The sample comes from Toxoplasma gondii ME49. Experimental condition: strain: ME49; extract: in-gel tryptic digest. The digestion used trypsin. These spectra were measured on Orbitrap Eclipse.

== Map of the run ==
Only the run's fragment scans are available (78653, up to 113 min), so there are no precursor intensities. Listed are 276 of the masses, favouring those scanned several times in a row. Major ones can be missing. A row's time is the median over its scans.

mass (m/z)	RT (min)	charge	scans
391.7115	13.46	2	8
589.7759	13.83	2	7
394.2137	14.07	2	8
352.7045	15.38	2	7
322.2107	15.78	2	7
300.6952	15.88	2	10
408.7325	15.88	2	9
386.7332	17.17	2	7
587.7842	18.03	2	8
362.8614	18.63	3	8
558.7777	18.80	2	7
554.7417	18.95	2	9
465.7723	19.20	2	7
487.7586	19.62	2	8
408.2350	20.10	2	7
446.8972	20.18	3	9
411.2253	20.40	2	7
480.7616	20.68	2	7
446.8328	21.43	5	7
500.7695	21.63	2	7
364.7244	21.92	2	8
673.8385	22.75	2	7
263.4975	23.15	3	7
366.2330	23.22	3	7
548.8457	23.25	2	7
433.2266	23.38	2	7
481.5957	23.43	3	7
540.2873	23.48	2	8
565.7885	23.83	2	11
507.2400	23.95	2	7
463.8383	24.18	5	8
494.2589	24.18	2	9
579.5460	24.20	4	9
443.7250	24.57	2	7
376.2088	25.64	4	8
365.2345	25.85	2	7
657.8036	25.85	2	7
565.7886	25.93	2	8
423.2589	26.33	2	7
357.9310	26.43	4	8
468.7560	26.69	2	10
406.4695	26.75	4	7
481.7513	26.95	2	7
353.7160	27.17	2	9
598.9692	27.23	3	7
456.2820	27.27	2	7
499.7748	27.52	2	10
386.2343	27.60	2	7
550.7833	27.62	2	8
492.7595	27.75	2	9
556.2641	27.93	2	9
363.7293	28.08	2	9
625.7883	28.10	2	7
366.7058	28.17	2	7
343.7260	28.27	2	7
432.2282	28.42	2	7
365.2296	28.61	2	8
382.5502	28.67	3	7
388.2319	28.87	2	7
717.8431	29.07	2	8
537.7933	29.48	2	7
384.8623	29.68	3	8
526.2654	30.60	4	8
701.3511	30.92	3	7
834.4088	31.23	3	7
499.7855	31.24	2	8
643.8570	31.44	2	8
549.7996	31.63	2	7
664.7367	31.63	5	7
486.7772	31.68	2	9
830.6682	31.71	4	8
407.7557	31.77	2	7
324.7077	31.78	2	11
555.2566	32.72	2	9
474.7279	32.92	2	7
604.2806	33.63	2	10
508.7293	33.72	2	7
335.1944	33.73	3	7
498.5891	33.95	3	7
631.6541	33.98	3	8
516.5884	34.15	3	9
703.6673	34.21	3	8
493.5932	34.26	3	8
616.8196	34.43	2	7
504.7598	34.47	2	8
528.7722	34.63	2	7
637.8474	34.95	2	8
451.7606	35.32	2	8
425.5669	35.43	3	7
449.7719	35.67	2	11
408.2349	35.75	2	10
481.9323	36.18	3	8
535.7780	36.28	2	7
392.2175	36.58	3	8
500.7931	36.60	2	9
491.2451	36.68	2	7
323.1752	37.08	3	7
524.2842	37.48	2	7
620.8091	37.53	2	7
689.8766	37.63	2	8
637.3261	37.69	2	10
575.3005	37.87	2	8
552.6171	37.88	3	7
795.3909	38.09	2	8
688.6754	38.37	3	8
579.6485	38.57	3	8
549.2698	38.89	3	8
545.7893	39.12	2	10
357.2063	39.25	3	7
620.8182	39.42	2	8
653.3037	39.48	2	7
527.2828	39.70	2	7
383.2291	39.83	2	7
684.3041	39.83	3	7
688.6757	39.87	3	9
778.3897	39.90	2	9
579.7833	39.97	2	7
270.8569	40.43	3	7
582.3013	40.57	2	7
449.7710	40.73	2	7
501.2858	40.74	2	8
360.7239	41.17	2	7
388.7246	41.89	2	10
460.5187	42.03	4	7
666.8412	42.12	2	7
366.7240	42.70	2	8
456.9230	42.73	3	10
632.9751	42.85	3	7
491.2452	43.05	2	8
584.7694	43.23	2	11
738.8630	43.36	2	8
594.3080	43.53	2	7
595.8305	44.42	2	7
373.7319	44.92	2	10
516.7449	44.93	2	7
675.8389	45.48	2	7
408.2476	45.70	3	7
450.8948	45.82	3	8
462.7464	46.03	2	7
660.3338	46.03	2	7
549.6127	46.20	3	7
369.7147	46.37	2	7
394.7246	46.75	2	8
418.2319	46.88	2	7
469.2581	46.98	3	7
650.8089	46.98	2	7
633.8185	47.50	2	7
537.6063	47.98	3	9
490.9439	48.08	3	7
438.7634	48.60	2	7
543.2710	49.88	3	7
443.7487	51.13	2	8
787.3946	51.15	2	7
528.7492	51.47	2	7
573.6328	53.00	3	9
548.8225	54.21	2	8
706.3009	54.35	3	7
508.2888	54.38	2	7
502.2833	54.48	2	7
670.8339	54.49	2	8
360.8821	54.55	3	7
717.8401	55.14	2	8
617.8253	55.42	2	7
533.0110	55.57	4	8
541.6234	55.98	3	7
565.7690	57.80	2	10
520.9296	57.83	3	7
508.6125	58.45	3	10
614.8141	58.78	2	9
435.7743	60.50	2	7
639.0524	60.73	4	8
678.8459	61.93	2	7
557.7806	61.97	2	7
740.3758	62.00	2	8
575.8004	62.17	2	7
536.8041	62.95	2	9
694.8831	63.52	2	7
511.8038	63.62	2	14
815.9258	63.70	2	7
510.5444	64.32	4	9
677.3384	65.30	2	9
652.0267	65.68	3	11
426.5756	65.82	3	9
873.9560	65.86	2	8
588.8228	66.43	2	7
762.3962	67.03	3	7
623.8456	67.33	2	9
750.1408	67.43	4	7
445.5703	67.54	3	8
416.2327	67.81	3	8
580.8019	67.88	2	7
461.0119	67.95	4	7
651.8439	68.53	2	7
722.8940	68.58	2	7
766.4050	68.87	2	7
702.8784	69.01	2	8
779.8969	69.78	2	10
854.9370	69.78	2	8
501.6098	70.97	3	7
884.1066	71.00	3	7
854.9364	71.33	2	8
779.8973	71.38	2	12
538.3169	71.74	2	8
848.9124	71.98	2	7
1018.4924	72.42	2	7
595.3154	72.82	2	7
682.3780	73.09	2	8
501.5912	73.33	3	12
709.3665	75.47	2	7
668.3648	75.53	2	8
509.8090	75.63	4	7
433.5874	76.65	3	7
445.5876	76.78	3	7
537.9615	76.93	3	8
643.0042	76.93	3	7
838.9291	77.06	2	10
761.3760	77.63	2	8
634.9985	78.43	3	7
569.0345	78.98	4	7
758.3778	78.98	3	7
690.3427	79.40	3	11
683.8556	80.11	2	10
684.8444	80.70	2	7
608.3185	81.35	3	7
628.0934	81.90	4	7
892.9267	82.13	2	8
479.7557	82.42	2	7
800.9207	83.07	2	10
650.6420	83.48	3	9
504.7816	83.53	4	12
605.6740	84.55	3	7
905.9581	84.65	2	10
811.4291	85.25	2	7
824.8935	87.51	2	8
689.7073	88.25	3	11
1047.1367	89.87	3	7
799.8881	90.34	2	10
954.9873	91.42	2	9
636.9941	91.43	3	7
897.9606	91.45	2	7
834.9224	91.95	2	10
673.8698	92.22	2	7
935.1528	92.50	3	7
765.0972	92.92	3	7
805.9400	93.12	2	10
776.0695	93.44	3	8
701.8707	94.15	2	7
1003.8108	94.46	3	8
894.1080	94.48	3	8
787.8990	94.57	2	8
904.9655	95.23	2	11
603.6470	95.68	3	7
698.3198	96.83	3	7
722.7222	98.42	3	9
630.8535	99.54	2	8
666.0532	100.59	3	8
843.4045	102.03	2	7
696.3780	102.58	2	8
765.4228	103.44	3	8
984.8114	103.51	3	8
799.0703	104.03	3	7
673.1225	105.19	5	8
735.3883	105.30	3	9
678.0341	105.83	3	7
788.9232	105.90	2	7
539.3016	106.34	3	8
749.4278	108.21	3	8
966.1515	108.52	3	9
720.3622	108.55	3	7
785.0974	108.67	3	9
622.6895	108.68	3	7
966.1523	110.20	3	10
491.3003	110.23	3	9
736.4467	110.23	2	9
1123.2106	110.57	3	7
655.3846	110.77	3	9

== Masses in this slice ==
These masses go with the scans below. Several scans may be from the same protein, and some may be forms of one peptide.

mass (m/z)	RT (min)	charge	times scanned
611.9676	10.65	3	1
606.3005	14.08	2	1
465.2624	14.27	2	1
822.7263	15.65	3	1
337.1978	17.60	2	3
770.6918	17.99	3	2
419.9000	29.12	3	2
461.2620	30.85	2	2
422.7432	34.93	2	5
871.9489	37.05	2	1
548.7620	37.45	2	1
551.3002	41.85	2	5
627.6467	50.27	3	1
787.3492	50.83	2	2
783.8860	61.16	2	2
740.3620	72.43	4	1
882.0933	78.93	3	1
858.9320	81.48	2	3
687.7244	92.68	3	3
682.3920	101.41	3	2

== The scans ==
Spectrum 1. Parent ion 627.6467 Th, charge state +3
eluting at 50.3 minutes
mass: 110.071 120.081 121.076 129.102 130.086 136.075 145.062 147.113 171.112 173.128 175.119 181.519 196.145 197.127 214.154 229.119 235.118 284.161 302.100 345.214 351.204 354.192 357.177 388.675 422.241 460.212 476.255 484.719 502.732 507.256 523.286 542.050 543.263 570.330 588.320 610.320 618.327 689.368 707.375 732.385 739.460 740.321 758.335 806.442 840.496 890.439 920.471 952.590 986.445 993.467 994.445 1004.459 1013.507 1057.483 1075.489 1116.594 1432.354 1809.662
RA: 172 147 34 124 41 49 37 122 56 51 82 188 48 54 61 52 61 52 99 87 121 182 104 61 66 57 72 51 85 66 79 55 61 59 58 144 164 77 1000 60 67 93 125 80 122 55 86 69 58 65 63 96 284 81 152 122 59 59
Labelled peaks: [(147.113, "y1 +K"), (351.204, "y3 +FG"), (422.241, "y4 +A"), (523.286, "y5 +T"), (610.320, "y6 +S"), (707.375, "y7 +P"), (354.192, "y7(2+)"), (806.442, "y8 +V"), (388.675, "b8(2+)"), (1004.459, "b10 +LD"), (502.732, "b10(2+)"), (1075.489, "b11 +A"), (129.102, "y1-H2O"), (130.086, "y1-NH3"), (689.368, "y7-H2O"), (758.335, "b8-H2O"), (986.445, "b10-H2O"), (1057.483, "b11-H2O"), (145.062, "int(GS)"), (171.112, "int(AV)"), (197.127, "int(VP)"), (229.119, "int(LD)"), (284.161, "int(VPS)"), (357.177, "int(PSTA)"), (120.081, "immonium F")]
Call: EGKETGSSLDAVPSTAFGK - confident
From: Uncharacterized protein (TGME49_219710, S8FZD4)

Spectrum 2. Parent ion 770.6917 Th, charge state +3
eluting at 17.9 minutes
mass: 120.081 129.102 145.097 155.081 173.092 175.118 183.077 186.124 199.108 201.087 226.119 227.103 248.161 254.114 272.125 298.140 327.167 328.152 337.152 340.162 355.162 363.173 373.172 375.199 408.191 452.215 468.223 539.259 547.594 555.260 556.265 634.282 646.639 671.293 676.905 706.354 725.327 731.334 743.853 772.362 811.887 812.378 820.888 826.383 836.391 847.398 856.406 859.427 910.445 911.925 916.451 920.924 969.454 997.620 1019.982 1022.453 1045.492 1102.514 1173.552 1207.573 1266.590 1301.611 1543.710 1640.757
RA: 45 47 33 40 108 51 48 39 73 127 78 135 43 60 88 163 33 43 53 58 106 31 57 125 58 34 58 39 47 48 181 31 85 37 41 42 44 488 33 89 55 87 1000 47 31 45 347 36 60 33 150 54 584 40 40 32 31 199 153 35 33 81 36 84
Labelled peaks: [(175.118, "y1 +R"), (375.199, "y3 +AE"), (634.282, "y6 +SGD"), (731.334, "y7 +P"), (859.427, "y8 +K"), (916.451, "y9 +G"), (1045.492, "y10 +E"), (1102.514, "y11 +G"), (1173.552, "y12 +A"), (1301.611, "y13 +Q"), (743.853, "y15(2+) +GQ"), (1543.710, "y16 +G"), (772.362, "y16(2+)"), (1640.757, "y17 +P"), (820.888, "y17(2+)"), (856.406, "y18(2+) +A"), (920.924, "y19(2+) +E"), (969.454, "y20(2+) +P"), (1019.982, "y21(2+) +T"), (201.087, "b2 +EA"), (272.125, "b3 +A"), (373.172, "b4 +T"), (811.887, "y17-H2O(2+)"), (812.378, "y17-NH3(2+)"), (847.398, "y18-H2O(2+)"), (911.925, "y19-H2O(2+)"), (183.077, "b2-H2O"), (254.114, "b3-H2O"), (355.162, "b4-H2O"), (452.215, "b5-H2O"), (173.092, "a2"), (155.081, "int(PG)"), (186.124, "int(GK)"), (199.108, "int(TP)"), (226.119, "int(APG)"), (227.103, "int(PE)"), (298.140, "int(PEA)"), (328.152, "int(TPE)"), (340.162, "int(PGGQ)"), (468.223, "int(PGGQQ)"), (539.259, "int(PGGQQA)")]
Call: EAATPEAPGGQQAGEGKPSGDAER - confident
From: Uncharacterized protein (TGME49_219710, S8FZD4)

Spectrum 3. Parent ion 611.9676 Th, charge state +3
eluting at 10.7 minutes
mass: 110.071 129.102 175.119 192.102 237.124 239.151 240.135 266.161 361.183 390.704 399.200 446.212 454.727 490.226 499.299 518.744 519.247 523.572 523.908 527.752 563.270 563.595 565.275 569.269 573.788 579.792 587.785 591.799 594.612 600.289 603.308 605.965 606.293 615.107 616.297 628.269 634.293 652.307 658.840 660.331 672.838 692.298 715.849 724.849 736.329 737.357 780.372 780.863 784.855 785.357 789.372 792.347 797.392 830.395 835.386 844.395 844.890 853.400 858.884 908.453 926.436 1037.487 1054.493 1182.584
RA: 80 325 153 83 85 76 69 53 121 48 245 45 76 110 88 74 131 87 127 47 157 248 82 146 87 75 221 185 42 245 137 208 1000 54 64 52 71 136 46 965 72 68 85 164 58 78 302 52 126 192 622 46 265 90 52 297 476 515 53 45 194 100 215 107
Labelled peaks: [(175.119, "y1 +R"), (361.183, "y3 +GE"), (490.226, "y4 +E"), (603.308, "y5 +I"), (660.331, "y6 +G"), (797.392, "y7 +H"), (399.200, "y7(2+)"), (926.436, "y8 +E"), (1054.493, "y9 +Q"), (527.752, "y9(2+)"), (1182.584, "y10 +K"), (591.799, "y10(2+)"), (724.849, "y12(2+) +EH"), (789.372, "y13(2+) +E"), (853.400, "y14(2+) +Q"), (569.269, "y14(3+)"), (652.307, "b5"), (390.704, "b6(2+) +K"), (908.453, "b7 +Q"), (454.727, "b7(2+)"), (587.785, "b9(2+) +EH"), (616.297, "b10(2+) +G"), (672.838, "b11(2+) +I"), (737.357, "b12(2+) +E"), (830.395, "b14(2+) +GE"), (780.372, "y7-NH3"), (518.744, "y9-H2O(2+)"), (715.849, "y12-H2O(2+)"), (780.863, "y13-NH3(2+)"), (844.395, "y14-H2O(2+)"), (844.890, "y14-NH3(2+)"), (239.151, "b2-H2O"), (240.135, "b2-NH3"), (634.293, "b5-H2O"), (605.965, "prec-H2O(3+)"), (606.293, "prec-NH3(3+)"), (266.161, "int(HK)"), (110.071, "immonium H")]
Call: KQEEHKQEHGIEGER - confident
From: Uncharacterized protein (TGME49_219710, S8FZD4)

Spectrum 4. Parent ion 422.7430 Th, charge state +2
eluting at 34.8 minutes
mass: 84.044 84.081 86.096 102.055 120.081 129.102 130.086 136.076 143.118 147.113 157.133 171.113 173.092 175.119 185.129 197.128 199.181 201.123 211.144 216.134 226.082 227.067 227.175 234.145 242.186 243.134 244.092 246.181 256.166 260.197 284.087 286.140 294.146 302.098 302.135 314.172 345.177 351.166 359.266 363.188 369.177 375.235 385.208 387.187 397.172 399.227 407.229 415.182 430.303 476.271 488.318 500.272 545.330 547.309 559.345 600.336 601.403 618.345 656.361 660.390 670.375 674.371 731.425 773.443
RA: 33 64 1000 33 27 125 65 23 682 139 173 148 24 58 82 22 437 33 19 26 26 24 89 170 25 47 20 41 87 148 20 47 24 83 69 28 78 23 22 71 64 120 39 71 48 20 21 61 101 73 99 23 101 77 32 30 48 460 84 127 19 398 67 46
Labelled peaks: [(147.113, "y1 +K"), (260.197, "y2 +L"), (430.303, "y4 +GL"), (545.330, "y5 +D"), (674.371, "y6 +E"), (773.443, "y7 +V"), (171.113, "b2 +AV"), (415.182, "b4 +ED"), (129.102, "y1-H2O"), (130.086, "y1-NH3"), (242.186, "y2-H2O"), (656.361, "y6-H2O"), (397.172, "b4-H2O"), (143.118, "a2"), (387.187, "a4"), (284.087, "int(EDG-H2O)"), (286.140, "int(DGL)"), (302.098, "int(EDG)"), (399.227, "int(DGLL)"), (84.044, "immonium E-H2O"), (84.081, "immonium K-NH3"), (86.096, "immonium L/I"), (102.055, "immonium E")]
Call: AVEDGLLK - confident
From: Uncharacterized protein (TGME49_219710, S8FZD4)
Looks chimeric with: LIAALESK/2 at m/z 422.76, with b2 227.175, y2 234.145, y3 363.188, y4 476.271, y5 547.309, y6 618.345, y7 731.425

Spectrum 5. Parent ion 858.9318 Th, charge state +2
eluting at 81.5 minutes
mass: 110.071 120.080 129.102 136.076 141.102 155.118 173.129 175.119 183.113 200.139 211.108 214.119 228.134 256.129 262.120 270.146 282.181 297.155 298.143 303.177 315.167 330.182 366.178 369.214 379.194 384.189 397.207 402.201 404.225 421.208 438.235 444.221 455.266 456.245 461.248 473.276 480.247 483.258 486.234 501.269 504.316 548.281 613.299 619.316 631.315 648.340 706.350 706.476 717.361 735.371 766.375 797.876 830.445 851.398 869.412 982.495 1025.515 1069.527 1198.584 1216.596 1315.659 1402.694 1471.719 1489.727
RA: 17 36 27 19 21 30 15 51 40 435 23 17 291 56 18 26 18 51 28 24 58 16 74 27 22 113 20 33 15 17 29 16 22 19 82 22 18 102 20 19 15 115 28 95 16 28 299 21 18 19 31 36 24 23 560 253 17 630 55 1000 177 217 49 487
Labelled peaks: [(175.119, "y1 +R"), (303.177, "y3 +GA"), (404.225, "y4 +T"), (461.248, "y5 +G"), (548.281, "y6 +S"), (619.316, "y7 +A"), (706.350, "y8 +S"), (869.412, "y9 +Y"), (982.495, "y10 +L"), (1069.527, "y11 +S"), (1216.596, "y12 +F"), (1315.659, "y13 +V"), (1402.694, "y14 +S"), (1489.727, "y15 +S"), (228.134, "b2 +NI"), (315.167, "b3 +S"), (402.201, "b4 +S"), (501.269, "b5 +V"), (648.340, "b6 +F"), (735.371, "b7 +S"), (1471.719, "b15"), (444.221, "y5-NH3"), (851.398, "y9-H2O"), (1198.584, "y12-H2O"), (211.108, "b2-NH3"), (297.155, "b3-H2O"), (298.143, "b3-NH3"), (384.189, "b4-H2O"), (483.258, "b5-H2O"), (631.315, "b6-NH3"), (717.361, "b7-H2O"), (830.445, "b8-H2O"), (200.139, "a2"), (421.208, "int(SSVF)"), (120.080, "immonium F"), (136.076, "immonium Y")]
Call: NISSVFSLYSASGTGAR - confident
From: Uncharacterized protein (TGME49_219710, S8FZD4)

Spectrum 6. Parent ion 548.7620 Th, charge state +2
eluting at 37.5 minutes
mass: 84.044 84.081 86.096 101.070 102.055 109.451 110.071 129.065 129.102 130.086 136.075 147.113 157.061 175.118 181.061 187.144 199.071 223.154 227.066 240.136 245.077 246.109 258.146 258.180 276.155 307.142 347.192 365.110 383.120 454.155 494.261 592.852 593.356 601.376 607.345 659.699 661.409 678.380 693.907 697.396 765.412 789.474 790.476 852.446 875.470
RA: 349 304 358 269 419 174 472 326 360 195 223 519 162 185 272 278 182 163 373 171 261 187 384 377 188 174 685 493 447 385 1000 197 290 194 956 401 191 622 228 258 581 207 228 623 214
Labelled peaks: [(147.113, "y1 +K"), (276.155, "y2 +E"), (347.192, "y3 +A"), (494.261, "y4 +F"), (607.345, "y5 +L"), (678.380, "y6 +A"), (765.412, "y7 +S"), (852.446, "y8 +S"), (245.077, "b2 +ED"), (129.102, "y1-H2O"), (130.086, "y1-NH3"), (258.146, "y2-H2O"), (227.066, "b2-H2O"), (102.055, "a1"), (246.109, "int(SSA)"), (84.044, "immonium E-H2O"), (84.081, "immonium K-NH3"), (86.096, "immonium L/I")]
Call: EDSSALFAEK - confident
From: Uncharacterized protein (TGME49_219710, S8FZD4)

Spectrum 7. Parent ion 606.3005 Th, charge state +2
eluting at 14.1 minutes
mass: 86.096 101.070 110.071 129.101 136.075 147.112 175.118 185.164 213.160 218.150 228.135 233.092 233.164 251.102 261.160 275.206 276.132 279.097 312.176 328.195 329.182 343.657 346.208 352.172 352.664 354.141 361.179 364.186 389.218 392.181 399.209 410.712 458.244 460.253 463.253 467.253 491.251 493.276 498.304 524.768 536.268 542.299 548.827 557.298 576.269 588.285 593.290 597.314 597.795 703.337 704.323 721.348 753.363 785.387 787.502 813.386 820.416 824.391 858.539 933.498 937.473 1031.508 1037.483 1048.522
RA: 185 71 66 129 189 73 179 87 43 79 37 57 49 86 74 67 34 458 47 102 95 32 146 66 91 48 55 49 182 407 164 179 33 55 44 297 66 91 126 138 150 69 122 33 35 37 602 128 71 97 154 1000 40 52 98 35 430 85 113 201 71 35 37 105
Labelled peaks: [(175.118, "y1 +R"), (312.176, "y2 +H"), (399.209, "y3 +S"), (536.268, "y4 +H"), (593.290, "y5 +G"), (721.348, "y6 +Q"), (361.179, "y6(2+)"), (820.416, "y7 +V"), (410.712, "y7(2+)"), (933.498, "y8 +L"), (467.253, "y8(2+)"), (1048.522, "y9 +D"), (524.768, "y9(2+)"), (279.097, "b2 +YD"), (392.181, "b3 +L"), (491.251, "b4 +V"), (813.386, "b7 +QGH"), (1037.483, "b9 +SH"), (576.269, "y5-NH3"), (703.337, "y6-H2O"), (704.323, "y6-NH3"), (352.172, "y6-H2O(2+)"), (352.664, "y6-NH3(2+)"), (458.244, "y8-H2O(2+)"), (1031.508, "y9-NH3"), (251.102, "a2"), (364.186, "a3"), (463.253, "a4"), (785.387, "a7"), (185.164, "int(LV-CO)"), (213.160, "int(LV)"), (228.135, "int(VQ)"), (86.096, "immonium L/I"), (101.070, "immonium Q"), (110.071, "immonium H"), (136.075, "immonium Y")]
Call: YDLVQGHSHR - confident
From: Uncharacterized protein (TGME49_219710, S8FZD4)

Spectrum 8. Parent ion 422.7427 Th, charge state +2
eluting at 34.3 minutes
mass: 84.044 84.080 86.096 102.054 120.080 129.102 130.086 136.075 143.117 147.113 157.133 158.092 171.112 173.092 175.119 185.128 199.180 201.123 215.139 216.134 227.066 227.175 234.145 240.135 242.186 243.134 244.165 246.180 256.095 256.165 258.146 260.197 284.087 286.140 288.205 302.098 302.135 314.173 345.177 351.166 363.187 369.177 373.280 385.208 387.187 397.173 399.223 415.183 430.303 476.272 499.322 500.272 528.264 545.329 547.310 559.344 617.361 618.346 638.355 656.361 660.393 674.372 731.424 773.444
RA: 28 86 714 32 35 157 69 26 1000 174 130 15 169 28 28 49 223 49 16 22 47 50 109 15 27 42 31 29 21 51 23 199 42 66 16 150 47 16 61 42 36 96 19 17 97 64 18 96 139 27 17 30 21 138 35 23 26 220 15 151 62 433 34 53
The same precursor as scan 4 and at about the same time. Shared peaks include scan 4's b2, b4, y1, y2, y4, y5, y6 and y7.
Labelled peaks: [(147.113, "y1 +K"), (260.197, "y2 +L"), (373.280, "y3 +L"), (430.303, "y4 +G"), (545.329, "y5 +D"), (674.372, "y6 +E"), (773.444, "y7 +V"), (171.112, "b2 +AV"), (415.183, "b4 +ED"), (129.102, "y1-H2O"), (130.086, "y1-NH3"), (242.186, "y2-H2O"), (656.361, "y6-H2O"), (397.173, "b4-H2O"), (143.117, "a2"), (387.187, "a4"), (284.087, "int(EDG-H2O)"), (286.140, "int(DGL)"), (302.098, "int(EDG)"), (399.223, "int(DGLL)"), (84.044, "immonium E-H2O"), (84.080, "immonium K-NH3"), (86.096, "immonium L/I"), (102.054, "immonium E")]
Call: AVEDGLLK - confident
From: Uncharacterized protein (TGME49_219710, S8FZD4)
Looks chimeric with: LIAALESK/2 at m/z 422.76, with b2 227.175, y2 234.145, y3 363.187, y4 476.272, y5 547.310, y6 618.346, y7 731.424

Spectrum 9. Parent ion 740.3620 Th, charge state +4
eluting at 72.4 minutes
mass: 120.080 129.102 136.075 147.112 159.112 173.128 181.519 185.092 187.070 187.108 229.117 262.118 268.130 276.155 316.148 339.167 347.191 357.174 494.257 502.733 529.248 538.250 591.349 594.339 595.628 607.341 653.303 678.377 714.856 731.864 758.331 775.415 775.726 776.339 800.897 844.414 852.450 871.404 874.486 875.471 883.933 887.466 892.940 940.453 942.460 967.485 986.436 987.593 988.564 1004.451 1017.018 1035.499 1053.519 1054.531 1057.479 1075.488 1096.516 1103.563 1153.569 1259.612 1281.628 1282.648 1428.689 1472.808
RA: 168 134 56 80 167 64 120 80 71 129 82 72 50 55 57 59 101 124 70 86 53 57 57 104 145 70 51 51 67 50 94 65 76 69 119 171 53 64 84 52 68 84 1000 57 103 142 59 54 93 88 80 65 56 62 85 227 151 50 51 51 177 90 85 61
Relative to scan 1, the neutral mass is about 1077.50 Da heavier. The peaks in common include scan 1's b10, b10(2+), b11 and y1. Shifted by that mass, divided by the ion's charge: scan 1's y3 to 1428.689 (y13 here), y7(2+) to 892.940 (y17(2+) here).
Labelled peaks: [(147.112, "y1 +K"), (276.155, "y2 +E"), (347.191, "y3 +A"), (494.257, "y4 +F"), (607.341, "y5 +L"), (678.377, "y6 +A"), (852.450, "y8 +SS"), (967.485, "y9 +D"), (1096.516, "y10 +E"), (1281.628, "y12 +GK"), (1428.689, "y13 +F"), (714.856, "y13(2+)"), (800.897, "y15(2+) +TA"), (844.414, "y16(2+) +S"), (892.940, "y17(2+) +P"), (595.628, "y17(3+)"), (942.460, "y18(2+) +V"), (1035.499, "y20(2+) +DA"), (187.070, "b2 +EG"), (776.339, "b8"), (1004.451, "b10 +LD"), (502.733, "b10(2+)"), (1075.488, "b11 +A"), (538.250, "b11(2+)"), (871.404, "b26(3+)"), (129.102, "y1-H2O"), (883.933, "y17-H2O(2+)"), (758.331, "b8-H2O"), (986.436, "b10-H2O"), (1057.479, "b11-H2O"), (529.248, "b11-H2O(2+)"), (185.092, "int(PS)"), (229.117, "int(LD)"), (316.148, "int(SLD)"), (357.174, "int(PSTA)"), (120.080, "immonium F")]
Call: EGKETGSSLDAVPSTAFGKEDSSALFAEK - confident
From: Uncharacterized protein (TGME49_219710, S8FZD4)

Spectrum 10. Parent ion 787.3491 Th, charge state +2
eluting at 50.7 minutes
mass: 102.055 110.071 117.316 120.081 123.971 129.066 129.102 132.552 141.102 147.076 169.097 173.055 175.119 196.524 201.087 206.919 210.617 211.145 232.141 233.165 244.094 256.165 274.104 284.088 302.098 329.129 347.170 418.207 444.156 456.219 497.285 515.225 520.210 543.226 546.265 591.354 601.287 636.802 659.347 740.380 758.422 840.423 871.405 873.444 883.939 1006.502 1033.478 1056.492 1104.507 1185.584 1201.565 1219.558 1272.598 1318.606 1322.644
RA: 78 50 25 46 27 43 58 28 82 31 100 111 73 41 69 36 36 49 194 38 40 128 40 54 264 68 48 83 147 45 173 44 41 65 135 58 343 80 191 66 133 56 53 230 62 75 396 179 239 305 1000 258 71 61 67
Labelled peaks: [(175.119, "y1 +R"), (232.141, "y2 +G"), (347.170, "y3 +D"), (418.207, "y4 +A"), (546.265, "y5 +Q"), (659.347, "y6 +L"), (758.422, "y7 +V"), (873.444, "y8 +D"), (1033.478, "y9 +C(cam)"), (1104.507, "y10 +A"), (1201.565, "y11 +P"), (601.287, "y11(2+)"), (1272.598, "y12 +A"), (636.802, "y12(2+)"), (173.055, "b2 +DG"), (302.098, "b3 +E"), (284.088, "b3-H2O"), (274.104, "a3"), (141.102, "int(AP-CO)"), (169.097, "int(AP)"), (201.087, "int(EA)"), (244.094, "int(ADG)"), (329.129, "int(PAC(cam))"), (444.156, "int(PAC(cam)D)"), (543.226, "int(PAC(cam)DV)"), (102.055, "immonium E")]
Call: DGEAPAC(cam)DVLQADGR - confident
From: Uncharacterized protein (TGME49_219710, S8FZD4)
Looks chimeric with: AALVYGQMNEPPGAR/2 at m/z 787.39, with b3 256.165, y5 497.285, y8 871.405, y10 1056.492, y11 1219.558

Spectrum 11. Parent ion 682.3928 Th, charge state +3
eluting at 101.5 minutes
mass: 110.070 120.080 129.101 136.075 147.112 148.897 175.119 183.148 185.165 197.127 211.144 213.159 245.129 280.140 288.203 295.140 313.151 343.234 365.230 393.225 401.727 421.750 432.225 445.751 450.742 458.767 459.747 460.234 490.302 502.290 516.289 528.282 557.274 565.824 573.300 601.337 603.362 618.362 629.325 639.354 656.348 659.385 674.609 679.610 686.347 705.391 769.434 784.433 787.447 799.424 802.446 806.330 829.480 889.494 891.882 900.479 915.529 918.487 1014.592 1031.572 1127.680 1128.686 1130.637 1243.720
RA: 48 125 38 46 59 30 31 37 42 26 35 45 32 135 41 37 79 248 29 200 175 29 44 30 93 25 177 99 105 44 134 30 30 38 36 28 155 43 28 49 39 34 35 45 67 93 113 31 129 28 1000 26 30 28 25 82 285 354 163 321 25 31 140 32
Labelled peaks: [(147.112, "y1 +K"), (343.234, "y3 +PV"), (490.302, "y4 +F"), (618.362, "y5 +Q"), (705.391, "y6 +S"), (802.446, "y7 +P"), (401.727, "y7(2+)"), (915.529, "y8 +L"), (1014.592, "y9 +V"), (1127.680, "y10 +L"), (280.140, "b3 +AAH"), (393.225, "b4 +L"), (603.362, "b6 +PL"), (787.447, "b8 +PS"), (918.487, "b9 +M"), (459.747, "b9(2+)"), (1031.572, "b10 +L"), (516.289, "b10(2+)"), (1130.637, "b11 +V"), (565.824, "b11(2+)"), (1243.720, "b12 +L"), (129.101, "y1-H2O"), (601.337, "y5-NH3"), (784.433, "y7-H2O"), (769.434, "b8-H2O"), (900.479, "b9-H2O"), (450.742, "b9-H2O(2+)"), (365.230, "a4"), (183.148, "int(LP-CO)"), (185.165, "int(LV-CO)"), (197.127, "int(PV)"), (211.144, "int(LP)"), (213.159, "int(LV)"), (245.129, "int(FP)"), (295.140, "int(PSQ-H2O)"), (313.151, "int(PSQ)"), (528.282, "int(PSMLV)"), (557.274, "int(PSQFP)"), (639.354, "int(PLPSML)"), (110.070, "immonium H"), (120.080, "immonium F"), (1128.686, "y10 13C")]
Call: AAHLPLPSMLVLPSQFPVK - confident
From: Uncharacterized protein (TGME49_219710, S8FZD4)

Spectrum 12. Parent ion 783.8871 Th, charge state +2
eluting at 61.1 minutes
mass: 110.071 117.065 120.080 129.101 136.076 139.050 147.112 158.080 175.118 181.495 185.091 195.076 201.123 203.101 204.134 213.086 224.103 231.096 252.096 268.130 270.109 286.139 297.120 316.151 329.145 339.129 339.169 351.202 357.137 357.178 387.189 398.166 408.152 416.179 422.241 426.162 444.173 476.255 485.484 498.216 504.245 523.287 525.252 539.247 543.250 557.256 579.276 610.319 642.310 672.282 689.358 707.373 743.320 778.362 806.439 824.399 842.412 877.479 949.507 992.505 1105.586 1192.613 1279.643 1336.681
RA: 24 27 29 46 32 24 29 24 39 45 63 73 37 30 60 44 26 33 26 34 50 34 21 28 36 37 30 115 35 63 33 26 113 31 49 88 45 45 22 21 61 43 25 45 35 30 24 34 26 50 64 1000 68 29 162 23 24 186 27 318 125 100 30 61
Compared with scan 1, this peptide measures about 314.16 Da lighter. Shared peaks include scan 1's y1, y3, y4, y5, y6, y7 and y8.
Labelled peaks: [(147.112, "y1 +K"), (204.134, "y2 +G"), (351.202, "y3 +F"), (422.241, "y4 +A"), (523.287, "y5 +T"), (610.319, "y6 +S"), (707.373, "y7 +P"), (806.439, "y8 +V"), (877.479, "y9 +A"), (992.505, "y10 +D"), (1105.586, "y11 +L"), (1192.613, "y12 +S"), (1279.643, "y13 +S"), (1336.681, "y14 +G"), (231.096, "b2 +ET"), (129.101, "y1-H2O"), (689.358, "y7-H2O"), (213.086, "b2-H2O"), (270.109, "b3-H2O"), (357.137, "b4-H2O"), (444.173, "b5-H2O"), (557.256, "b6-H2O"), (672.282, "b7-H2O"), (743.320, "b8-H2O"), (203.101, "a2"), (185.091, "int(PS)"), (201.123, "int(SL)"), (286.139, "int(DAV)"), (316.151, "int(SLD)"), (357.178, "int(PSTA)"), (387.189, "int(SLDA)"), (504.245, "int(PSTAF)"), (120.080, "immonium F")]
Call: ETGSSLDAVPSTAFGK - confident
From: Uncharacterized protein (TGME49_219710, S8FZD4)

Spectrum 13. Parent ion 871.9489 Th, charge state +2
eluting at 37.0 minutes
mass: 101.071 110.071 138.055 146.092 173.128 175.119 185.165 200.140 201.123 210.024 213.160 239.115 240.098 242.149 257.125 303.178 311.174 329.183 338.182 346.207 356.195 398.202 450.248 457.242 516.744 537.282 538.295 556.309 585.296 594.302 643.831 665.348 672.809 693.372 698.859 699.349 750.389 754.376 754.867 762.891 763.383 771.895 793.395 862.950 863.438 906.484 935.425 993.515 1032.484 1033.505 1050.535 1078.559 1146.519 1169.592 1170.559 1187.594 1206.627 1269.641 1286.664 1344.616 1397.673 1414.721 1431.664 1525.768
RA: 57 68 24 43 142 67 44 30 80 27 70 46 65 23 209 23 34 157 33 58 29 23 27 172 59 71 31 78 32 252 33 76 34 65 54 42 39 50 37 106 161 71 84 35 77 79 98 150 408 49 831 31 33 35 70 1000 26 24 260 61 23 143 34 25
Labelled peaks: [(175.119, "y1 +R"), (303.178, "y2 +Q"), (450.248, "y3 +F"), (537.282, "y4 +S"), (665.348, "y5 +Q"), (793.395, "y6 +Q"), (906.484, "y7 +L"), (993.515, "y8 +S"), (1050.535, "y9 +G"), (1187.594, "y10 +H"), (594.302, "y10(2+)"), (1286.664, "y11 +V"), (643.831, "y11(2+)"), (1414.721, "y12 +Q"), (771.895, "y13(2+) +Q"), (201.123, "b2 +SI"), (329.183, "b3 +Q"), (457.242, "b4 +Q"), (556.309, "b5 +V"), (693.372, "b6 +H"), (750.389, "b7 +G"), (1078.559, "b10 +SLQ"), (1206.627, "b11 +Q"), (1033.505, "y9-NH3"), (1169.592, "y10-H2O"), (1170.559, "y10-NH3"), (585.296, "y10-H2O(2+)"), (1269.641, "y11-NH3"), (698.859, "y12-H2O(2+)"), (699.349, "y12-NH3(2+)"), (1525.768, "y13-NH3"), (762.891, "y13-H2O(2+)"), (763.383, "y13-NH3(2+)"), (311.174, "b3-H2O"), (538.295, "b5-H2O"), (173.128, "a2"), (862.950, "prec-H2O(2+)"), (863.438, "prec-NH3(2+)"), (242.149, "int(IQ)"), (257.125, "int(QQ)"), (356.195, "int(QQV)"), (101.071, "immonium Q"), (110.071, "immonium H")]
Call: SIQQVHGSLQQSFQR - confident
From: Uncharacterized protein (TGME49_219710, S8FZD4)

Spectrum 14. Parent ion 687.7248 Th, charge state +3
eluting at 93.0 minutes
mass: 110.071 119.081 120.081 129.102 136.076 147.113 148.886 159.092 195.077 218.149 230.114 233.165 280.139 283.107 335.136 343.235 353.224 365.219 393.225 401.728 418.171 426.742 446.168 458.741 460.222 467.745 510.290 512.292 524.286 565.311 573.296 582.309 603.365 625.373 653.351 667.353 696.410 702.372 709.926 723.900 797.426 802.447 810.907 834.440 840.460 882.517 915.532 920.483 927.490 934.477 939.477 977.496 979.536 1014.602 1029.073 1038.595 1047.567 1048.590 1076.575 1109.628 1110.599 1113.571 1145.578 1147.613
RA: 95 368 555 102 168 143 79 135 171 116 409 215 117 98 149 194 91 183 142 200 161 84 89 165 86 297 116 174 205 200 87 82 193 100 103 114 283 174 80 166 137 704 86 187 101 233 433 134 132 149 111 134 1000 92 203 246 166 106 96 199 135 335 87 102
Relative to scan 11, the neutral mass is about 16.00 Da heavier. Shared peaks include scan 11's b4, b6, y1, y3, y7, y7(2+), y8 and y9. Shifted by that mass, divided by the ion's charge: that scan's b9 to 934.477, b9(2+) to 467.745, b10 to 1047.567, b10(2+) to 524.286.
Labelled peaks: [(147.113, "y1 +K"), (343.235, "y3 +PV"), (802.447, "y7"), (401.728, "y7(2+)"), (915.532, "y8 +L"), (1014.602, "y9 +V"), (280.139, "b3 +AAH"), (393.225, "b4 +L"), (603.365, "b6 +PL"), (934.477, "b9 +PSM(ox)"), (467.745, "b9(2+)"), (1047.567, "b10 +L"), (524.286, "b10(2+)"), (129.102, "y1-H2O"), (882.517, "y16-H2O(2+)"), (458.741, "b9-H2O(2+)"), (460.222, "int(PSQF)"), (110.071, "immonium H"), (120.081, "immonium F")]
Call: AAHLPLPSM(ox)LVLPSQFPVK - confident
From: Uncharacterized protein (TGME49_219710, S8FZD4)
Looks chimeric with: TQQGNYVPVRPDHFAGVSVALFFAK/4 at m/z 687.86, with y2 218.149, b2 230.114, y3 365.219, y5 625.373, y6 696.410, y10 1038.595

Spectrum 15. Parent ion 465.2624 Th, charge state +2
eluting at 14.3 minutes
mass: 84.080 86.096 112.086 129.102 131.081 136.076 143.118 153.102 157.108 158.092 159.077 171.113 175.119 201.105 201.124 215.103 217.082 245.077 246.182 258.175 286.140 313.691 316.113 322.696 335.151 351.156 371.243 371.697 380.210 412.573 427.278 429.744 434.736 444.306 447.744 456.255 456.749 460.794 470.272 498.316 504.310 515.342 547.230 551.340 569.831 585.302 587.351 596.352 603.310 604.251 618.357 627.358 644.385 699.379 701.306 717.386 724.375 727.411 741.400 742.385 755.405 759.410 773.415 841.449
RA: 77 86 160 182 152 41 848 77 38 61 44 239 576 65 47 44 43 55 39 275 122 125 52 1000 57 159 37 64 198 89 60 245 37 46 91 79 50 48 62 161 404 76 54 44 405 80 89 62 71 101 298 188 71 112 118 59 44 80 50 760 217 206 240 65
Labelled peaks: [(175.119, "y1 +R"), (444.306, "y3 +LR"), (515.342, "y4 +A"), (258.175, "y4(2+)"), (644.385, "y5 +E"), (322.696, "y5(2+)"), (759.410, "y6 +D"), (380.210, "y6(2+)"), (429.744, "y7(2+) +V"), (171.113, "b2 +AV"), (286.140, "b3 +D"), (755.405, "b7"), (157.108, "y1-H2O"), (158.092, "y1-NH3"), (427.278, "y3-NH3"), (498.316, "y4-NH3"), (627.358, "y5-NH3"), (313.691, "y5-H2O(2+)"), (741.400, "y6-H2O"), (742.385, "y6-NH3"), (371.697, "y6-NH3(2+)"), (841.449, "y7-NH3"), (153.102, "b2-H2O"), (143.118, "a2"), (727.411, "a7"), (456.255, "prec-H2O(2+)"), (456.749, "prec-NH3(2+)"), (215.103, "int(VD)"), (217.082, "int(DE-CO)"), (245.077, "int(DE)"), (316.113, "int(DEA)"), (470.272, "int(EALR)"), (86.096, "immonium L/I"), (112.086, "immonium R-NH3")]
Call: AVDEALRR - confident
From: Uncharacterized protein (TGME49_219710, S8FZD4)

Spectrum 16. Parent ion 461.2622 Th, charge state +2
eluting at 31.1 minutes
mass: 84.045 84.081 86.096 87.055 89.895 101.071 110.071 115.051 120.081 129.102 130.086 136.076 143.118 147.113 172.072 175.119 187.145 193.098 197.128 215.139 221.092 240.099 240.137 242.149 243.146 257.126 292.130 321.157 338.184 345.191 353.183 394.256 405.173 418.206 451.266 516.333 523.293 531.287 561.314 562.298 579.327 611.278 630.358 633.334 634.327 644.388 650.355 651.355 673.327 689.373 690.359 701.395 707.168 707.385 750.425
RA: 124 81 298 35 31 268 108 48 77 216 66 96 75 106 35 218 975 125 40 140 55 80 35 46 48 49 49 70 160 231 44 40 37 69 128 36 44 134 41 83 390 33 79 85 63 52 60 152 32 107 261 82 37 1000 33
Labelled peaks: [(175.119, "y1 +R"), (338.184, "y2 +Y"), (451.266, "y3 +L"), (579.327, "y4 +Q"), (707.385, "y5 +Q"), (215.139, "b2 +TL"), (321.157, "y2-NH3"), (561.314, "y4-H2O"), (562.298, "y4-NH3"), (690.359, "y5-NH3"), (197.128, "b2-H2O"), (187.145, "a2"), (242.149, "int(LQ)"), (257.126, "int(QQ)"), (84.045, "immonium Q-NH3"), (86.096, "immonium L/I"), (101.071, "immonium Q"), (136.076, "immonium Y")]
Call: TLQQLYR - confident
From: Uncharacterized protein (TGME49_219710, S8FZD4)

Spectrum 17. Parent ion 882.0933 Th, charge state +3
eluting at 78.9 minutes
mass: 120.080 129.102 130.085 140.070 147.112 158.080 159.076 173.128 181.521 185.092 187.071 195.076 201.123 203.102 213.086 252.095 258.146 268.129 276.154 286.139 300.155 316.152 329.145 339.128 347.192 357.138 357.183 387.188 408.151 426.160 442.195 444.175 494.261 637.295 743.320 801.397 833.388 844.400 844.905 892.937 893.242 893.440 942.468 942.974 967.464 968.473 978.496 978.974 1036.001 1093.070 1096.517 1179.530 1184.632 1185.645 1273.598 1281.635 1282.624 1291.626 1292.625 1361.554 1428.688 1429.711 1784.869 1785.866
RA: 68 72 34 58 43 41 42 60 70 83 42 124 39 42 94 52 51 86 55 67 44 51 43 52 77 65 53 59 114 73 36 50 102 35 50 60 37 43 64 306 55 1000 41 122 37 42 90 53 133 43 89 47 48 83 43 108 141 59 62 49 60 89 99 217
Compared with scan 9, the neutral mass is about 314.16 Da lighter. The peaks in common include scan 9's y4, y9, y10, y12, y13, y16(2+), y17(2+) and y18(2+).
Labelled peaks: [(147.112, "y1 +K"), (276.154, "y2 +E"), (347.192, "y3 +A"), (494.261, "y4 +F"), (967.464, "y9"), (1096.517, "y10 +E"), (1281.635, "y12 +GK"), (1428.688, "y13 +F"), (844.400, "y16(2+) +STA"), (1784.869, "y17 +P"), (892.937, "y17(2+)"), (942.468, "y18(2+) +V"), (129.102, "y1-H2O"), (130.085, "y1-NH3"), (258.146, "y2-H2O"), (213.086, "b2-H2O"), (357.138, "b4-H2O"), (444.175, "b5-H2O"), (743.320, "b8-H2O"), (203.102, "a2"), (286.139, "int(DAV)"), (300.155, "int(LDA)"), (316.152, "int(SLD)"), (387.188, "int(SLDA)"), (120.080, "immonium F"), (844.905, "y16(2+) 13C"), (968.473, "y9 13C")]
Call: ETGSSLDAVPSTAFGKEDSSALFAEK - probable
From: Uncharacterized protein (TGME49_219710, S8FZD4)

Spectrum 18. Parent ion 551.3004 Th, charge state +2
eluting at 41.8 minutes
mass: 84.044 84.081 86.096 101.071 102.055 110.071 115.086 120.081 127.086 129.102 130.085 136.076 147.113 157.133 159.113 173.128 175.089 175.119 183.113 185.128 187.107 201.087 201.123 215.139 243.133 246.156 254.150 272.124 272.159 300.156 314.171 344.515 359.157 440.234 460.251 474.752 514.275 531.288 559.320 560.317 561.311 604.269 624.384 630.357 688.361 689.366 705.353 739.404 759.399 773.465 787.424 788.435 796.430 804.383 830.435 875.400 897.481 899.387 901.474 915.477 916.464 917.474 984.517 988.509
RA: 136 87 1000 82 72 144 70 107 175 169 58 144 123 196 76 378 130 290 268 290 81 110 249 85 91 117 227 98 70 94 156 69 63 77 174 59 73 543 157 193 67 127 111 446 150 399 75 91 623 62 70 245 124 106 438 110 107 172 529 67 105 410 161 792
Labelled peaks: [(175.119, "y1 +R"), (460.251, "y4 +AVD"), (531.288, "y5 +A"), (630.357, "y6 +V"), (759.399, "y7 +E"), (830.435, "y8 +A"), (901.474, "y9 +A"), (988.509, "y10 +S"), (201.123, "b2 +LS"), (272.159, "b3 +A"), (183.113, "b2-H2O"), (254.150, "b3-H2O"), (173.128, "a2"), (201.087, "int(AE)"), (272.124, "int(AAE)"), (300.156, "int(AEV)"), (359.157, "int(SAAE)"), (84.044, "immonium E-H2O"), (86.096, "immonium L/I"), (102.055, "immonium E")]
Call: LSAAEVAAVDR - confident
From: Uncharacterized protein (TGME49_219710, S8FZD4)

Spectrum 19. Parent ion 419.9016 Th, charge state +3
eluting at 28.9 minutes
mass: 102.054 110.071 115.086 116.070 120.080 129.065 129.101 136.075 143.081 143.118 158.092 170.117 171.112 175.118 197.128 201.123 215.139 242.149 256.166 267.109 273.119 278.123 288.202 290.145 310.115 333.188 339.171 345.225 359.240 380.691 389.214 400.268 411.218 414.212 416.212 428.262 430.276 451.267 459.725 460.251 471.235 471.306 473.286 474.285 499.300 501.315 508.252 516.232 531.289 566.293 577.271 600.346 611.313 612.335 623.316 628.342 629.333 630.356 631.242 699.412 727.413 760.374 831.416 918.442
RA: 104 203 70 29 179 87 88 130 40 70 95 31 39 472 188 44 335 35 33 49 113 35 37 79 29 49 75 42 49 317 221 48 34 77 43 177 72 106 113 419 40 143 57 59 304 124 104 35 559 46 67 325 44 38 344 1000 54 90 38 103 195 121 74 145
Compared with scan 18, the neutral mass is about 156.10 Da heavier. The peaks in common include scan 18's y1, y4, y5 and y6. Shifted by that mass: scan 18's b3 to 428.262 (b4 here).
Labelled peaks: [(175.118, "y1 +R"), (290.145, "y2 +D"), (389.214, "y3 +V"), (460.251, "y4 +A"), (531.289, "y5 +A"), (630.356, "y6 +V"), (428.262, "b4"), (499.300, "b5 +A"), (628.342, "b6 +E"), (727.413, "b7 +V"), (158.092, "y1-NH3"), (273.119, "y2-NH3"), (611.313, "b6-NH3"), (400.268, "a4"), (471.306, "a5"), (600.346, "a6"), (699.412, "a7"), (115.086, "int(AA-CO)"), (143.081, "int(AA)"), (143.118, "int(VA-CO)"), (171.112, "int(VA)"), (201.123, "int(LS)"), (242.149, "int(VAA)"), (102.054, "immonium E")]
Call: RLSAAEVAAVDR - confident
From: Uncharacterized protein (TGME49_219710, S8FZD4)
Looks chimeric with: EIPSAHGDYIR/3 at m/z 419.88, with y2 288.202, y3 451.267, y4 566.293, y5 623.316, y6 760.374, y7 831.416, y8 918.442

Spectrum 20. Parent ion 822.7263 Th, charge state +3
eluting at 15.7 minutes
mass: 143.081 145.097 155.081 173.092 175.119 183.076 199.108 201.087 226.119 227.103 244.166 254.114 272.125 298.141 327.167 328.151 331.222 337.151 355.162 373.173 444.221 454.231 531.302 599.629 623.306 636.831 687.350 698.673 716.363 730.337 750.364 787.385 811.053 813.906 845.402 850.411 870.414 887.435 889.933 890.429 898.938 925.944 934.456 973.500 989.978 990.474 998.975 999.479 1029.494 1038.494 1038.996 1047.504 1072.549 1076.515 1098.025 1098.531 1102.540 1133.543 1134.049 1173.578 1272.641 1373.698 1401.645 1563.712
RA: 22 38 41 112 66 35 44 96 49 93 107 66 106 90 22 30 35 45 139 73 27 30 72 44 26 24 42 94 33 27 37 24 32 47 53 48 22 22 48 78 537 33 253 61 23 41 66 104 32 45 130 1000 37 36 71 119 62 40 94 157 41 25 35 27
Relative to scan 2, this peptide measures about 156.10 Da heavier. Recurring here: that scan's b2, b3, b4 and y1. Moved by the same mass, divided by the ion's charge: scan 2's y3 to 531.302 (y4 here), y7 to 887.435 (y8 here), y9 to 1072.549 (y10 here), y16(2+) to 850.411 (y17(2+) here), y17(2+) to 898.938 (y18(2+) here).
Labelled peaks: [(175.119, "y1 +R"), (331.222, "y2 +R"), (531.302, "y4 +AE"), (887.435, "y8"), (444.221, "y8(2+)"), (1072.549, "y10 +GK"), (850.411, "y17(2+)"), (898.938, "y18(2+) +P"), (934.456, "y19(2+) +A"), (998.975, "y20(2+) +E"), (1047.504, "y21(2+) +P"), (1098.025, "y22(2+) +T"), (1133.543, "y23(2+) +A"), (201.087, "b2 +EA"), (272.125, "b3 +A"), (373.173, "b4 +T"), (870.414, "y8-NH3"), (889.933, "y18-H2O(2+)"), (890.429, "y18-NH3(2+)"), (925.944, "y19-NH3(2+)"), (989.978, "y20-H2O(2+)"), (1038.494, "y21-H2O(2+)"), (1038.996, "y21-NH3(2+)"), (183.076, "b2-H2O"), (254.114, "b3-H2O"), (355.162, "b4-H2O"), (173.092, "a2"), (155.081, "int(PG)"), (199.108, "int(TP)"), (226.119, "int(APG)"), (227.103, "int(PE)"), (298.141, "int(PEA)"), (328.151, "int(TPE)"), (990.474, "y20-H2O(2+) 13C"), (999.479, "y20(2+) 13C"), (1098.531, "y22(2+) 13C"), (1134.049, "y23(2+) 13C")]
Call: EAATPEAPGGQQAGEGKPSGDAERR - confident
From: Uncharacterized protein (TGME49_219710, S8FZD4)
Looks chimeric with: AAETVAEKEGEQSAPK/2 at m/z 822.91, with b2 143.081, y2 244.166, y7 716.363, y8 845.402, y9 973.500, y10 1102.540, y11 1173.578, y12 1272.641, y13 1373.698, b14 1401.645

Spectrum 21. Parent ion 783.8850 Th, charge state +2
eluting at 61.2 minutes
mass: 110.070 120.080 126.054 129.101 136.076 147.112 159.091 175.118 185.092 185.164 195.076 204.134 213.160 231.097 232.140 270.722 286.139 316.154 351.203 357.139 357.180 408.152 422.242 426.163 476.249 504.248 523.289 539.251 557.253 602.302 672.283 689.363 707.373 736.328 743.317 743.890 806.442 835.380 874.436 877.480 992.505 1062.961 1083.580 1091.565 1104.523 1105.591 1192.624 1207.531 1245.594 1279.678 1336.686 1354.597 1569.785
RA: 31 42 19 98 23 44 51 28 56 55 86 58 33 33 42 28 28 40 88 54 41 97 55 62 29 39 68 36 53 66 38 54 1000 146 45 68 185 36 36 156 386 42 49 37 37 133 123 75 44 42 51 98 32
Same precursor as scan 12 and at about the same time. Recurring here: scan 12's y5, y7, y8, y9, y10, y11, y12 and y14.
Labelled peaks: [(147.112, "y1 +K"), (204.134, "y2 +G"), (351.203, "y3 +F"), (422.242, "y4 +A"), (523.289, "y5 +T"), (707.373, "y7 +PS"), (806.442, "y8 +V"), (877.480, "y9 +A"), (992.505, "y10 +D"), (1105.591, "y11 +L"), (1192.624, "y12 +S"), (1336.686, "y14 +GS"), (231.097, "b2 +ET"), (129.101, "y1-H2O"), (689.363, "y7-H2O"), (357.139, "b4-H2O"), (557.253, "b6-H2O"), (672.283, "b7-H2O"), (743.317, "b8-H2O"), (185.092, "int(PS)"), (286.139, "int(DAV)"), (316.154, "int(SLD)"), (357.180, "int(PSTA)"), (504.248, "int(PSTAF)"), (120.080, "immonium F")]
Call: ETGSSLDAVPSTAFGK - confident
From: Uncharacterized protein (TGME49_219710, S8FZD4)

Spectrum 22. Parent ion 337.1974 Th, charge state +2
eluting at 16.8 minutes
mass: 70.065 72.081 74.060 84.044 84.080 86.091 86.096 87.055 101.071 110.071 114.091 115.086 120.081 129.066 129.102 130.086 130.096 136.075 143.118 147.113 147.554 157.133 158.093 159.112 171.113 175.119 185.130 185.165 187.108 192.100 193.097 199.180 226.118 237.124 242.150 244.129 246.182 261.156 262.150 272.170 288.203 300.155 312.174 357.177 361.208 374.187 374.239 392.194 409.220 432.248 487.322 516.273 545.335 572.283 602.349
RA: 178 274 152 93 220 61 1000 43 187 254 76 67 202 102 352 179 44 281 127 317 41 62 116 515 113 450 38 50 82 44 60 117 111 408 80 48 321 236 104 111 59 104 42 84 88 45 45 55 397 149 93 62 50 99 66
Labelled peaks: [(147.113, "y1 +K"), (246.182, "y2 +V"), (361.208, "y3 +D"), (432.248, "y4 +A"), (545.335, "y5 +L"), (602.349, "y6 +G"), (129.066, "b2 +AG"), (242.150, "b3 +L"), (129.102, "y1-H2O"), (130.086, "y1-NH3"), (101.071, "a2"), (300.155, "int(LAD)"), (357.177, "int(GLAD)"), (72.081, "immonium V"), (84.080, "immonium K-NH3"), (86.096, "immonium L/I")]
Call: AGLADVK - probable
From: Uncharacterized protein (TGME49_219710, S8FZD4)

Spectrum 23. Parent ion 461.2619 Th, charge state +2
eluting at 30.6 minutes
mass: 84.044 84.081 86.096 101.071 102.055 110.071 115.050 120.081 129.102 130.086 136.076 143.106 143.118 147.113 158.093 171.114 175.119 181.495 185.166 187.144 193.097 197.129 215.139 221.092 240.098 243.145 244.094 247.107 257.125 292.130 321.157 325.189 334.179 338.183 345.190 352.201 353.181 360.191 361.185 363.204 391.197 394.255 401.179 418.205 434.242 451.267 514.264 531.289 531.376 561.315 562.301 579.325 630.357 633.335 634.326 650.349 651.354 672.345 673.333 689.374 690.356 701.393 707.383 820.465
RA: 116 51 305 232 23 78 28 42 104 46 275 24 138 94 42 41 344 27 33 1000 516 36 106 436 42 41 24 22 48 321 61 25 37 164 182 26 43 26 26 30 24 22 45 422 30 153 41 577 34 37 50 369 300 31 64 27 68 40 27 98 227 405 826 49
Same precursor as scan 16 and at about the same time. Shared peaks include scan 16's b2, y1, y2, y3, y4 and y5.
Labelled peaks: [(175.119, "y1 +R"), (338.183, "y2 +Y"), (451.267, "y3 +L"), (579.325, "y4 +Q"), (707.383, "y5 +Q"), (820.465, "y6 +L"), (215.139, "b2 +TL"), (158.093, "y1-NH3"), (321.157, "y2-NH3"), (434.242, "y3-NH3"), (561.315, "y4-H2O"), (562.301, "y4-NH3"), (690.356, "y5-NH3"), (197.129, "b2-H2O"), (325.189, "b3-H2O"), (187.144, "a2"), (257.125, "int(QQ)"), (84.044, "immonium Q-NH3"), (86.096, "immonium L/I"), (101.071, "immonium Q"), (136.076, "immonium Y")]
Call: TLQQLYR - confident
From: Uncharacterized protein (TGME49_219710, S8FZD4)

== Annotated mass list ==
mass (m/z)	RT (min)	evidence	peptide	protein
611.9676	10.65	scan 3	KQEEHKQEHGIEGER	Uncharacterized protein (S8FZD4)
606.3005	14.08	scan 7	YDLVQGHSHR	Uncharacterized protein (S8FZD4)
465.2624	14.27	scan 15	AVDEALRR	Uncharacterized protein (S8FZD4)
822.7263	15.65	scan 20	EAATPEAPGGQQAGEGKPSGDAERR	Uncharacterized protein (S8FZD4)
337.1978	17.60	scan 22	AGLADVK	Uncharacterized protein (S8FZD4)
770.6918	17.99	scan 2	EAATPEAPGGQQAGEGKPSGDAER	Uncharacterized protein (S8FZD4)
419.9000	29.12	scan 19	RLSAAEVAAVDR	Uncharacterized protein (S8FZD4)
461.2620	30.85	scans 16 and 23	TLQQLYR	Uncharacterized protein (S8FZD4)
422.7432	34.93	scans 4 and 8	AVEDGLLK	Uncharacterized protein (S8FZD4)
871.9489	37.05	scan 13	SIQQVHGSLQQSFQR	Uncharacterized protein (S8FZD4)
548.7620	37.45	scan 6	EDSSALFAEK	Uncharacterized protein (S8FZD4)
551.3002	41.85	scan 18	LSAAEVAAVDR	Uncharacterized protein (S8FZD4)
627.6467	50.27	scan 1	EGKETGSSLDAVPSTAFGK	Uncharacterized protein (S8FZD4)
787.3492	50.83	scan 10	DGEAPAC(cam)DVLQADGR	Uncharacterized protein (S8FZD4)
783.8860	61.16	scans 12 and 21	ETGSSLDAVPSTAFGK	Uncharacterized protein (S8FZD4)
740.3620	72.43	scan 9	EGKETGSSLDAVPSTAFGKEDSSALFAEK	Uncharacterized protein (S8FZD4)
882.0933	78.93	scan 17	ETGSSLDAVPSTAFGKEDSSALFAEK	Uncharacterized protein (S8FZD4)
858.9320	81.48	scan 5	NISSVFSLYSASGTGAR	Uncharacterized protein (S8FZD4)
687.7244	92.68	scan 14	AAHLPLPSM(ox)LVLPSQFPVK	Uncharacterized protein (S8FZD4)
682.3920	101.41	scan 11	AAHLPLPSMLVLPSQFPVK	Uncharacterized protein (S8FZD4)

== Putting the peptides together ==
- Scans 1, 2, 3, 4, 5, 6, 7, 8, 9, 10, 11, 12, 13, 14, 15, 16, 17, 18, 19, 20, 21, 22 and 23: 19 peptides of Uncharacterized protein (TGME49_219710, S8FZD4). These scans cover residues 809-848, 903-938, 991-1007, 1066-1080, 1206-1234, 1399-1406, 1410-1417, 1494-1500 and 1512-1538 of its 1893 residues.